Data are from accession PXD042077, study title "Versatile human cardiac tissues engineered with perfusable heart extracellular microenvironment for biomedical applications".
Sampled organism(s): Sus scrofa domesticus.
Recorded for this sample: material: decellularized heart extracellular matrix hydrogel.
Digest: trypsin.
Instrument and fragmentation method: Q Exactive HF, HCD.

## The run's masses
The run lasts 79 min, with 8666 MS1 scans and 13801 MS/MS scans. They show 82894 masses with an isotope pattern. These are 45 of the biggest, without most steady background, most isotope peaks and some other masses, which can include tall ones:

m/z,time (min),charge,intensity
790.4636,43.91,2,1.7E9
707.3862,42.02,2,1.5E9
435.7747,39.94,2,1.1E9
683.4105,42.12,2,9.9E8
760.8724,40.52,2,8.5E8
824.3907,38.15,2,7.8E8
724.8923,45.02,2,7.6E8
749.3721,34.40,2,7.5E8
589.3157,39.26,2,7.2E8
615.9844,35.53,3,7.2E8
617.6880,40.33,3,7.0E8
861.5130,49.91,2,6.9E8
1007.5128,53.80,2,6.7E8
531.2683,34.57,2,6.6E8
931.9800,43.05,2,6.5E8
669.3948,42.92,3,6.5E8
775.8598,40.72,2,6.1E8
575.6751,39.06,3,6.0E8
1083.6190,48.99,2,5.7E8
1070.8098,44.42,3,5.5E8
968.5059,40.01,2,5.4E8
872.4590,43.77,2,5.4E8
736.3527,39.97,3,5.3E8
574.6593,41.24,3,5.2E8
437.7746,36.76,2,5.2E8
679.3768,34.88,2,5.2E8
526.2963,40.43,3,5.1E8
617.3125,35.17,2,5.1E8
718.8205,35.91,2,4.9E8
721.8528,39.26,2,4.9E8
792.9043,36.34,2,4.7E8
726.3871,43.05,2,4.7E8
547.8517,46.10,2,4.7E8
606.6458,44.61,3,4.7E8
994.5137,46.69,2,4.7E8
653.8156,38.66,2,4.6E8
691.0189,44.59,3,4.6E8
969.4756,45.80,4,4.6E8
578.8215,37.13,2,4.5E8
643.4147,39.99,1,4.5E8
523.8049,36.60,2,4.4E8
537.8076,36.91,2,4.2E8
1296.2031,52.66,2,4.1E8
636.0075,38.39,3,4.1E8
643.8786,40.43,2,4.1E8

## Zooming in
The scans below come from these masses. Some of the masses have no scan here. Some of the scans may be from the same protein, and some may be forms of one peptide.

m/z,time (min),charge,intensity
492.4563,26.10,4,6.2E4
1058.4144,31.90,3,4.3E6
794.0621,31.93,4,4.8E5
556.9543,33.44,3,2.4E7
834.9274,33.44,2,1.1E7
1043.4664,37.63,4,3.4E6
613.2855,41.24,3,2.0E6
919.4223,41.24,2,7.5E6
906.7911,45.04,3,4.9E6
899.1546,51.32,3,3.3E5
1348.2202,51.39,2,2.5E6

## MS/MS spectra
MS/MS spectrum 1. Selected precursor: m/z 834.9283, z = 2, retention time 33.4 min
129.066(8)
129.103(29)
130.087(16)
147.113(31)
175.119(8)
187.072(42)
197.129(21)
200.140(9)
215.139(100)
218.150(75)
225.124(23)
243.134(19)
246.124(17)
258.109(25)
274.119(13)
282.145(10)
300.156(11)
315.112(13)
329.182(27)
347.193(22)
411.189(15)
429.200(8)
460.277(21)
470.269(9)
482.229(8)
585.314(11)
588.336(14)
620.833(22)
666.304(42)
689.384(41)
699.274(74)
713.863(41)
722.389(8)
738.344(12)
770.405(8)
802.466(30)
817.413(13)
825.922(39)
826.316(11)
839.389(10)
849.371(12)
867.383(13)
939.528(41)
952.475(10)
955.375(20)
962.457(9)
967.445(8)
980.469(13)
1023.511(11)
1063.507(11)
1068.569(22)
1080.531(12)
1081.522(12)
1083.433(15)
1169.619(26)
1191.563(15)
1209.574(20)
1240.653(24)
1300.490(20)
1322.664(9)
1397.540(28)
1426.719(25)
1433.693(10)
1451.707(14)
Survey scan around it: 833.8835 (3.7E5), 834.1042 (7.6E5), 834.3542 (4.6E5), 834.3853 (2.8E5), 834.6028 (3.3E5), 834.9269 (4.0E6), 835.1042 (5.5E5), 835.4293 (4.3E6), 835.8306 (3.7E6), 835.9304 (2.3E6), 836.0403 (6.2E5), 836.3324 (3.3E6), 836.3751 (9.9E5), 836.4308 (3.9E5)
Putative peptide: EIGEATEHLTQLEAK
Conf.: very strong, 99%
Close rivals: n/a
Fragment assignments: 129.103 [y(1)-H2O], 130.087 [y(1)-NH3], 147.113 [y(1)], 187.072 [internal GE], 200.140 [y(2)-H2O], 215.139 [a(2)], 218.150 [y(2)], 225.124 [b(2)-H2O], 243.134 [b(2)], 258.109 [internal GEA], 282.145 [b(3)-H2O], 300.156 [b(3)], 329.182 [y(3)-H2O], 347.193 [y(3)], 411.189 [b(4)-H2O], 429.200 [b(4)], 460.277 [y(4)], 470.269 [y(8)^2+], 482.229 [b(5)-H2O], 585.314 [y(10)^2+], 588.336 [y(5)], 620.833 [y(11)^2+], 689.384 [y(6)], 713.863 [y(13)^2+], 770.405 [y(14)^2+], 802.466 [y(7)], 825.922 [precursor-H2O^2+], 839.389 [a(8)], 849.371 [b(8)-H2O], 867.383 [b(8)], 939.528 [y(8)], 952.475 [a(9)], 962.457 [b(9)-H2O], 980.469 [b(9)], 1063.507 [b(10)-H2O], 1068.569 [y(9)], 1081.522 [b(10)], 1169.619 [y(10)], 1191.563 [b(11)-H2O], 1209.574 [b(11)], 1240.653 [y(11)], 1322.664 [b(12)], 1426.719 [y(13)], 1433.693 [b(13)-H2O], 1451.707 [b(13)]
Probable second peptide in the scan: SWPGC(+57.02)QEC(+57.02)PAC(+57.02)YR/2 at m/z 835.83, with 175.119 [y(1)], 274.119 [b(2)], 666.304 [y(5)], 955.375 [y(7)], 1083.433 [y(8)], 1300.490 [y(10)], 1397.540 [y(11)]

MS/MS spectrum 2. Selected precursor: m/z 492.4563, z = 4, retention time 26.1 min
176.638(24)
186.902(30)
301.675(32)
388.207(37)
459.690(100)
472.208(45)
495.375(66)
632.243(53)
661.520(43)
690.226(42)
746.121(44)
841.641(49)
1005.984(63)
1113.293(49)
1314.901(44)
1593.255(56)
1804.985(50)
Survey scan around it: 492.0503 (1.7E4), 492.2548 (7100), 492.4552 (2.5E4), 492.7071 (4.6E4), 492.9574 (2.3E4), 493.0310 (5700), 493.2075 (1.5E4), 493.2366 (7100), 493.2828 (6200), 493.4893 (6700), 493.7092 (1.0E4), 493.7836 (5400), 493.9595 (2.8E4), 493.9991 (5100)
Putative peptide: SRGPTC(+57.02)NEFTGQC(+57.02)HC(+57.02)R
Conf.: weak, 60%
Close rivals: something unlisted (weak, 40%)
Fragment assignments: 459.690 [y(7)^2+], 472.208 [y(3)], 632.243 [y(4)]

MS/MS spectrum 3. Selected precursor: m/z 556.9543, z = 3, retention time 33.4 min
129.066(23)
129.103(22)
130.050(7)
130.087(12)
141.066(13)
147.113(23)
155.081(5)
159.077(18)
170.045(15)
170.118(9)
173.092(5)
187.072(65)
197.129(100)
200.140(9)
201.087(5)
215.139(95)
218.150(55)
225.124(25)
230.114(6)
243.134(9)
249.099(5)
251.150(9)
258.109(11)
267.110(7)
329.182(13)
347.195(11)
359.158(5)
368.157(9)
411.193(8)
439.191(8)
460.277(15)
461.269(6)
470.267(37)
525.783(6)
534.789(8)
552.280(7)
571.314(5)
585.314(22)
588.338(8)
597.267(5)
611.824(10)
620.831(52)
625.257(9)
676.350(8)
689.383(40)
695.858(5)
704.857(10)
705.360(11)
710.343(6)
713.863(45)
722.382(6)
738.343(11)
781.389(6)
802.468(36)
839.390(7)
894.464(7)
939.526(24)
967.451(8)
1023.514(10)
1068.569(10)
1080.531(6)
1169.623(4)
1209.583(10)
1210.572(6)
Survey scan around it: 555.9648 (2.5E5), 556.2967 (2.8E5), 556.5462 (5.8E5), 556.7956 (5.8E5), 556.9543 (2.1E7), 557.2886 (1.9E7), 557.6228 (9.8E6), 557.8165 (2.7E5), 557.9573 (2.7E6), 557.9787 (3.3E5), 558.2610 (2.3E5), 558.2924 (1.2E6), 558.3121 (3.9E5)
The same neutral mass as scan 1, in a different charge state and at about the same time. Shared peaks include scan 1's y(7), y(8), y(8)^2+, y(9), y(10), y(10)^2+, y(11)^2+ and y(13)^2+.
Putative peptide: EIGEATEHLTQLEAK
Conf.: very strong, 99%
Close rivals: n/a
Fragment assignments: 129.103 [y(1)-H2O], 130.087 [y(1)-NH3], 147.113 [y(1)], 155.081 [internal AT-H2O], 159.077 [internal GE-CO], 173.092 [internal AT], 187.072 [internal GE], 200.140 [y(2)-H2O], 201.087 [internal EA], 215.139 [a(2)], 218.150 [y(2)], 225.124 [b(2)-H2O], 230.114 [internal TQ], 243.134 [b(2)], 249.099 [internal EH-H2O], 251.150 [internal HL], 258.109 [internal GEA], 267.110 [internal EH], 329.182 [y(3)-H2O], 347.195 [y(3)], 359.158 [internal GEAT], 368.157 [internal TEH], 439.191 [internal ATEH], 460.277 [y(4)], 470.267 [y(8)^2+], 525.783 [y(9)-H2O^2+], 534.789 [y(9)^2+], 571.314 [y(5)-NH3], 585.314 [y(10)^2+], 588.338 [y(5)], 611.824 [y(11)-H2O^2+], 620.831 [y(11)^2+], 676.350 [y(12)-H2O^2+], 689.383 [y(6)], 704.857 [y(13)-H2O^2+], 705.360 [y(13)-H2O^2+ M+1], 713.863 [y(13)^2+], 802.468 [y(7)], 939.526 [y(8)], 1068.569 [y(9)], 1169.623 [y(10)], 1209.583 [b(11)]

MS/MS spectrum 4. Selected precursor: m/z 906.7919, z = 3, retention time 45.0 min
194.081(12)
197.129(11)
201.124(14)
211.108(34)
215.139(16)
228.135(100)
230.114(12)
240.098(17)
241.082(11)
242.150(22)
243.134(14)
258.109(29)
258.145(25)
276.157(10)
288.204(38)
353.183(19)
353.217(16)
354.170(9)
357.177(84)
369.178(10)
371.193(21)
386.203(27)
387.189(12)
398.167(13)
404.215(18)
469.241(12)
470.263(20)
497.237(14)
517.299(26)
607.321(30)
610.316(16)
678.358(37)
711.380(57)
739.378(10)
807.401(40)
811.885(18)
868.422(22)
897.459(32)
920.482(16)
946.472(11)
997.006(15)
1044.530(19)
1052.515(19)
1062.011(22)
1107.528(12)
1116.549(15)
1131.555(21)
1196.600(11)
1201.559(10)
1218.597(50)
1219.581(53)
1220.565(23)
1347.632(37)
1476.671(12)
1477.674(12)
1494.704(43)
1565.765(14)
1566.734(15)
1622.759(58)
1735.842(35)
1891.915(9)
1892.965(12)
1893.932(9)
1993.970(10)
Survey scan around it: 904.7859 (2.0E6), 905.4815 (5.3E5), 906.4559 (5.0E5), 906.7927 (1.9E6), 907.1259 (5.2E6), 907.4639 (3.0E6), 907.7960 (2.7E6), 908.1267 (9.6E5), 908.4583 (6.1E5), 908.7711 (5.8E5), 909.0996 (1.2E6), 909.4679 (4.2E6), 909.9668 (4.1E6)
Putative peptide: VQELQQTGVLGAFESSFWH(+57.02)IQEK
Conf.: strong, 90%
Close rivals: n/a
Fragment assignments: 211.108 [b(2)-NH3], 215.139 [internal EL-CO], 228.135 [b(2)], 230.114 [internal QT], 240.098 [internal QE-H2O], 242.150 [internal LQ], 243.134 [internal EL], 258.109 [internal QE], 258.145 [y(2)-H2O], 276.157 [y(2)], 353.183 [internal QEL-H2O], 357.177 [b(3)], 371.193 [internal QEL], 386.203 [y(3)-H2O], 387.189 [y(3)-NH3], 404.215 [y(3)], 470.263 [b(4)], 517.299 [y(4)], 711.380 [y(5)], 811.885 [y(13)^2+], 868.422 [y(14)^2+], 897.459 [y(6)], 946.472 [y(16)^2+], 997.006 [y(17)^2+], 1044.530 [y(7)], 1052.515 [y(18)-NH3^2+], 1116.549 [y(19)-NH3^2+], 1131.555 [y(8)], 1201.559 [y(9)-NH3], 1218.597 [y(9)], 1347.632 [y(10)], 1477.674 [y(11)-NH3], 1494.704 [y(11)], 1622.759 [y(13)], 1735.842 [y(14)], 1891.915 [y(16)]

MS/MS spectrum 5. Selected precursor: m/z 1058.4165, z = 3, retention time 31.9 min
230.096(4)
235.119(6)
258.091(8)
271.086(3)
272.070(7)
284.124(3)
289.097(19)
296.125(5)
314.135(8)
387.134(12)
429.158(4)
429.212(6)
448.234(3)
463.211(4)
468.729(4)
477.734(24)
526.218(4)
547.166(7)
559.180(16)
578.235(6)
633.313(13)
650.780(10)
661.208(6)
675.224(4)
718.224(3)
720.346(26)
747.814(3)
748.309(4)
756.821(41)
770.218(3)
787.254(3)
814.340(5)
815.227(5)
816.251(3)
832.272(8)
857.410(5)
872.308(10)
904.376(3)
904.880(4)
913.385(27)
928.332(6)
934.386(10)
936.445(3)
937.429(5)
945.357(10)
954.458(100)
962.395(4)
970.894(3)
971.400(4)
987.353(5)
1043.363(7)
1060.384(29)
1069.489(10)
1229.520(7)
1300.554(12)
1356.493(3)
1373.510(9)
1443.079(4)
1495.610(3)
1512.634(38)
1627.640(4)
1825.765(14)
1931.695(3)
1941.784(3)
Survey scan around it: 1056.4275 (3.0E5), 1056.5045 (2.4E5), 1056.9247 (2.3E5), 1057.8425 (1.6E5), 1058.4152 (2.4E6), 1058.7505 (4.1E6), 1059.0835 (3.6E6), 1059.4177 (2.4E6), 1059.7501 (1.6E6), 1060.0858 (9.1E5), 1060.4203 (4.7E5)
Putative peptide: C(+57.02)QPC(+57.02)EC(+57.02)NGNIDPTDPDAC(+57.02)DPHSGQC(+57.02)LR
Conf.: very strong, 99%
Close rivals: n/a
Fragment assignments: 230.096 [internal PC(+57.02)-CO], 235.119 [internal PH], 258.091 [internal PC(+57.02)], 271.086 [b(2)-H2O], 272.070 [b(2)-NH3], 284.124 [internal PDA], 289.097 [b(2)], 296.125 [internal DPT-H2O], 314.135 [internal DPT], 387.134 [internal PC(+57.02)E], 448.234 [y(3)], 468.729 [y(8)-H2O^2+], 477.734 [y(8)^2+], 526.218 [internal PTDPD], 547.166 [internal PC(+57.02)EC(+57.02)], 559.180 [internal PDAC(+57.02)D], 633.313 [y(5)], 650.780 [y(11)^2+], 661.208 [internal PC(+57.02)EC(+57.02)N], 675.224 [b(5)], 720.346 [y(6)], 747.814 [y(13)-H2O^2+], 748.309 [y(13)-NH3^2+], 756.821 [y(13)^2+], 814.340 [y(14)^2+], 857.410 [y(7)], 904.376 [y(16)-H2O^2+], 904.880 [y(16)-NH3^2+], 913.385 [y(16)^2+], 936.445 [y(8)-H2O], 937.429 [y(8)-NH3], 954.458 [y(8)], 962.395 [y(17)-NH3^2+], 970.894 [y(17)^2+], 971.400 [y(17)^2+ M+1], 1069.489 [y(9)], 1229.520 [y(10)], 1300.554 [y(11)], 1443.079 [y(25)^2+], 1495.610 [y(13)-NH3], 1512.634 [y(13)], 1825.765 [y(16)]

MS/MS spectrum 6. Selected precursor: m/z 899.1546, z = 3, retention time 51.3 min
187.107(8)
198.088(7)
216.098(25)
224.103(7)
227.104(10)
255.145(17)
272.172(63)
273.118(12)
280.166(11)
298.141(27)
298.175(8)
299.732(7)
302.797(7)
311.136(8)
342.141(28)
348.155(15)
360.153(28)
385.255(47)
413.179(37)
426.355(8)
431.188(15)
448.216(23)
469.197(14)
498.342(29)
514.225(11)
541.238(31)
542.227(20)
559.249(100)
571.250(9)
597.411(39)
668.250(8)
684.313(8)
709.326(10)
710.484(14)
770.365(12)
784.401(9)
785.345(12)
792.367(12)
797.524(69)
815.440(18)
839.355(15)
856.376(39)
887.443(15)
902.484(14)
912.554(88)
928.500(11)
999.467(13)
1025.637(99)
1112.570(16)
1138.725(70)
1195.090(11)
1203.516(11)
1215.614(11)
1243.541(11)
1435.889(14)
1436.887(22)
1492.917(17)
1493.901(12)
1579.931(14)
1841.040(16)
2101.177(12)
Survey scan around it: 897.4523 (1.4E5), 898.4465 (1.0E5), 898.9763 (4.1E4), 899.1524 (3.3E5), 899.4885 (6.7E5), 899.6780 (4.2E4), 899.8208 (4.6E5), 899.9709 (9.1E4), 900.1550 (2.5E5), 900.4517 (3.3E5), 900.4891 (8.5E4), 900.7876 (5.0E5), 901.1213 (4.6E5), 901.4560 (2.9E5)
Putative peptide: (+57.02)-TGGSAQPEAPYSGPSLLIDSLVLLPR
Conf.: moderate, 75%
Close rivals: something unlisted (very weak, 25%)
Fragment assignments: 198.088 [b(2)-H2O], 216.098 [b(2)], 227.104 [internal PE], 255.145 [y(2)-NH3], 272.172 [y(2)], 273.118 [b(3)], 280.166 [internal PSL-H2O], 298.141 [internal PEA], 298.175 [internal PSL], 342.141 [b(4)-H2O], 348.155 [internal PYS], 360.153 [b(4)], 385.255 [y(3)], 413.179 [b(5)-H2O], 431.188 [b(5)], 498.342 [y(4)], 541.238 [b(6)-H2O], 542.227 [b(6)-NH3], 559.249 [b(6)], 597.411 [y(5)], 710.484 [y(6)], 785.345 [b(8)], 797.524 [y(7)], 839.355 [b(9)-NH3], 856.376 [b(9)], 912.554 [y(8)], 1025.637 [y(9)], 1138.725 [y(10)], 1203.516 [b(12)], 1243.541 [b(13)-NH3], 1435.889 [y(13)], 1436.887 [y(13) M+1], 1492.917 [y(14)], 1579.931 [y(15)]

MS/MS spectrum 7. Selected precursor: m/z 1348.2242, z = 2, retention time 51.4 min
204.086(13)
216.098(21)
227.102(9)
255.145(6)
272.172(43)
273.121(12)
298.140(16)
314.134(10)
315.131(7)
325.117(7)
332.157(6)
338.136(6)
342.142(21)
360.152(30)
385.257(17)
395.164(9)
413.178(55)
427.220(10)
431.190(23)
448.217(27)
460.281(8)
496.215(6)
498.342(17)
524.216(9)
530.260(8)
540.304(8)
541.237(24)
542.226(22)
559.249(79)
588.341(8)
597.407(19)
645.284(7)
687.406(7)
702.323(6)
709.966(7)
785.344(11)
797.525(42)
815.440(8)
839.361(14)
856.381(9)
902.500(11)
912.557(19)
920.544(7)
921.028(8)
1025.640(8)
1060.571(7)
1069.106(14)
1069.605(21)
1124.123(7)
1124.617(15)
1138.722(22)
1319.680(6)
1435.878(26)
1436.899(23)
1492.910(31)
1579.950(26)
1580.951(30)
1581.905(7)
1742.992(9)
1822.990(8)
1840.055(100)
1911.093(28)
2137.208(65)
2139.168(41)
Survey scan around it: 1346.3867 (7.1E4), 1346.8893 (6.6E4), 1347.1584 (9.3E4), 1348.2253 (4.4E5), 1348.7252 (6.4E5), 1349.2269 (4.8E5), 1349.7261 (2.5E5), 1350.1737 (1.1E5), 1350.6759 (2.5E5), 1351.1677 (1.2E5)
Putative peptide: (+57.02)-TGGSAQPEAPYSGPSLLIDSLVLLPR
Conf.: moderate, 70%
Close rivals: something unlisted (very weak, 30%)
Fragment assignments: 216.098 [b(2)], 227.102 [internal PE], 255.145 [y(2)-NH3], 272.172 [y(2)], 273.121 [b(3)], 298.140 [internal PEA], 332.157 [a(4)], 342.142 [b(4)-H2O], 360.152 [b(4)], 385.257 [y(3)], 413.178 [b(5)-H2O], 431.190 [b(5)], 498.342 [y(4)], 541.237 [b(6)-H2O], 542.226 [b(6)-NH3], 559.249 [b(6)], 597.407 [y(5)], 785.344 [b(8)], 797.525 [y(7)], 839.361 [b(9)-NH3], 856.381 [b(9)], 912.557 [y(8)], 920.544 [y(17)^2+], 1025.640 [y(9)], 1069.106 [y(20)^2+], 1069.605 [y(20)^2+ M+1], 1124.123 [y(21)-H2O^2+], 1124.617 [y(21)-NH3^2+], 1138.722 [y(10)], 1435.878 [y(13)], 1492.910 [y(14)], 1579.950 [y(15)], 1580.951 [y(15) M+1], 1742.992 [y(16)], 1840.055 [y(17)], 1911.093 [y(18)], 2137.208 [y(20)]

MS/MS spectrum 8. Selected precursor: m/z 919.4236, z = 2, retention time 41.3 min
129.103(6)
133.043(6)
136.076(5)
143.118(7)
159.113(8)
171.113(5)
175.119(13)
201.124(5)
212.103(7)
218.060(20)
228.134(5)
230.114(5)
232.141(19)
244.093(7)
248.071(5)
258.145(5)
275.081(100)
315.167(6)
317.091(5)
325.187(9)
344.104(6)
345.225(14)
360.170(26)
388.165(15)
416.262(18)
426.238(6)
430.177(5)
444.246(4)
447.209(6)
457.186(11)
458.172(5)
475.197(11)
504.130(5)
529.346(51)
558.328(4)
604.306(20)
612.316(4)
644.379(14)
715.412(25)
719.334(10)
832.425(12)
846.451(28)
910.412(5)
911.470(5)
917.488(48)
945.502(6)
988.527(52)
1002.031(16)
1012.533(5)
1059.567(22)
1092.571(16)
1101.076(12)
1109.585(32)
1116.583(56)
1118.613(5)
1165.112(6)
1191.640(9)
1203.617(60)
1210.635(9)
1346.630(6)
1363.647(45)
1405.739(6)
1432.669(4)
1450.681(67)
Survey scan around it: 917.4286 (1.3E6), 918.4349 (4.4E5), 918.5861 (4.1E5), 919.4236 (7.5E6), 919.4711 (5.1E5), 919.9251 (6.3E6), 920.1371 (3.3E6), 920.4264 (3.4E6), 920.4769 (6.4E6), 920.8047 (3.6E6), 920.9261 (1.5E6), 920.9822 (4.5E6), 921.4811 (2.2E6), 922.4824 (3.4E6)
Putative peptide: C(+57.02)GGLSC(+57.02)SGAAAMADLALGR
Conf.: very strong, 99%
Close rivals: n/a
Fragment assignments: 133.043 [a(1)], 143.118 [internal GL-CO], 171.113 [internal GL], 175.119 [y(1)], 201.124 [internal LS], 218.060 [b(2)], 228.134 [internal GGL], 232.141 [y(2)], 248.071 [internal SC(+57.02)], 258.145 [internal GLS], 275.081 [b(3)], 315.167 [internal GGLS], 345.225 [y(3)], 360.170 [a(4)], 388.165 [b(4)], 416.262 [y(4)], 457.186 [b(5)-H2O], 475.197 [b(5)], 529.346 [y(5)], 644.379 [y(6)], 715.412 [y(7)], 846.451 [y(8)], 910.412 [precursor-H2O^2+], 917.488 [y(9)], 988.527 [y(10)], 1059.567 [y(11)], 1116.583 [y(12)], 1203.617 [y(13)], 1346.630 [y(14)-NH3], 1363.647 [y(14)], 1432.669 [y(15)-H2O], 1450.681 [y(15)]

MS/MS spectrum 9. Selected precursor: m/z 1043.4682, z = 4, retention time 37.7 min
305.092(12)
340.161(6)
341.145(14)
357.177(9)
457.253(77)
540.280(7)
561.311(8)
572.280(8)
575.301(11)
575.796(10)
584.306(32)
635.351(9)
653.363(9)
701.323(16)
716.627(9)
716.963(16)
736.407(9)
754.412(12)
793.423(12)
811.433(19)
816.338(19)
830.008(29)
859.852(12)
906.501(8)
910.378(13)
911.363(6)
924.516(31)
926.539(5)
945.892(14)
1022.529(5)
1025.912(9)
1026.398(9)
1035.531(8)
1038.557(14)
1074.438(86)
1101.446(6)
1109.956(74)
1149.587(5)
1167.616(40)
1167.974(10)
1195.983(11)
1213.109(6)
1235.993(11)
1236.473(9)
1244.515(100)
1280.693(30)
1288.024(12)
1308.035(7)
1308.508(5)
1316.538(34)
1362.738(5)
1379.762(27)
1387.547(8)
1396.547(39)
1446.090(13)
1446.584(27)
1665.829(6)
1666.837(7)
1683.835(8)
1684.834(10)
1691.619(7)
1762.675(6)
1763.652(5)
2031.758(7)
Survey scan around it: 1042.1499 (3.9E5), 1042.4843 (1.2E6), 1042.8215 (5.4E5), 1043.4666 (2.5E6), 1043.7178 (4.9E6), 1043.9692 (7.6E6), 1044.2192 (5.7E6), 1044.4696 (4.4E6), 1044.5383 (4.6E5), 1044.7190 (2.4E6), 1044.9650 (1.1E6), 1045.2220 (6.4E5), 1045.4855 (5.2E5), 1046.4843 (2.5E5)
Putative peptide: THTLSLTGINELVC(+57.02)GSPGDAPC(+57.02)ATSPC(+57.02)GGAGC(+57.02)RDEDGQPR
Conf.: very strong, 99%
Close rivals: n/a
Fragment assignments: 305.092 [internal C(+57.02)GS], 340.161 [b(3)], 341.145 [internal PGDA], 357.177 [internal INE], 457.253 [y(4)], 540.280 [b(5)], 572.280 [y(5)], 575.301 [b(11)-H2O^2+], 575.796 [b(11)-NH3^2+], 584.306 [b(11)^2+], 635.351 [b(6)-H2O], 653.363 [b(6)], 701.323 [y(6)], 716.627 [y(20)^3+], 716.963 [y(20)^3+ M+1], 736.407 [b(7)-H2O], 754.412 [b(7)], 793.423 [b(8)-H2O], 811.433 [b(8)], 830.008 [y(24)^3+], 859.852 [y(16)^2+], 906.501 [b(9)-H2O], 910.378 [y(17)^2+], 924.516 [b(9)], 945.892 [y(18)^2+], 1025.912 [y(19)^2+], 1038.557 [b(10)], 1074.438 [y(20)^2+], 1101.446 [y(21)-NH3^2+], 1109.956 [y(21)^2+], 1149.587 [b(11)-H2O], 1195.983 [y(23)^2+], 1235.993 [y(24)-NH3^2+], 1244.515 [y(24)^2+], 1280.693 [b(12)], 1288.024 [y(25)^2+], 1316.538 [y(26)^2+], 1362.738 [b(13)-NH3], 1379.762 [b(13)], 1387.547 [y(27)-H2O^2+], 1396.547 [y(27)^2+], 1446.090 [y(28)^2+], 1446.584 [y(28)^2+ M+1], 1665.829 [b(16)-H2O], 1666.837 [b(16)-H2O M+1], 1683.835 [b(16)], 1684.834 [b(16) M+1]

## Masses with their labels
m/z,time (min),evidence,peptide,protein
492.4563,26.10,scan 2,SRGPTC(+57.02)NEFTGQC(+57.02)HC(+57.02)R (uncertain),"Laminin subunit beta 2 (A0A8D1VWC1), if the peptide is right"
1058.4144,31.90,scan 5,C(+57.02)QPC(+57.02)EC(+57.02)NGNIDPTDPDAC(+57.02)DPHSGQC(+57.02)LR,Laminin subunit beta 2 (A0A8D1VWC1)
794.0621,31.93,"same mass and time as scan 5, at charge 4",C(+57.02)QPC(+57.02)EC(+57.02)NGNIDPTDPDAC(+57.02)DPHSGQC(+57.02)LR,Laminin subunit beta 2 (A0A8D1VWC1)
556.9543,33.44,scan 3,EIGEATEHLTQLEAK,Laminin subunit beta 2 (A0A8D1VWC1)
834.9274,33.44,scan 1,EIGEATEHLTQLEAK,Laminin subunit beta 2 (A0A8D1VWC1)
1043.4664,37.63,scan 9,THTLSLTGINELVC(+57.02)GSPGDAPC(+57.02)ATSPC(+57.02)GGAGC(+57.02)RDEDGQPR,Laminin subunit beta 2 (A0A8D1VWC1)
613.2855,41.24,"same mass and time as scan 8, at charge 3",C(+57.02)GGLSC(+57.02)SGAAAMADLALGR,Laminin subunit beta 2 (A0A8D1VWC1)
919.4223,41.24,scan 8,C(+57.02)GGLSC(+57.02)SGAAAMADLALGR,Laminin subunit beta 2 (A0A8D1VWC1)
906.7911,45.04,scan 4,VQELQQTGVLGAFESSFWH(+57.02)IQEK,Laminin subunit beta 2 (A0A8D1VWC1)
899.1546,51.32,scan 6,(+57.02)-TGGSAQPEAPYSGPSLLIDSLVLLPR (uncertain),"Laminin subunit beta 2 (A0A8D1VWC1), if the peptide is right"
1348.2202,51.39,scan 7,(+57.02)-TGGSAQPEAPYSGPSLLIDSLVLLPR (uncertain),"Laminin subunit beta 2 (A0A8D1VWC1), if the peptide is right"

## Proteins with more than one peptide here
- Scans 1, 3, 4, 5, 8 and 9: 5 peptides of Laminin subunit beta 2 (A0A8D1VWC1). These scans cover residues 1066-1092, 1298-1320, 1351-1365 and 1480-1538 of its 1881 residues. Scans 2, 6 and 7 may belong here too.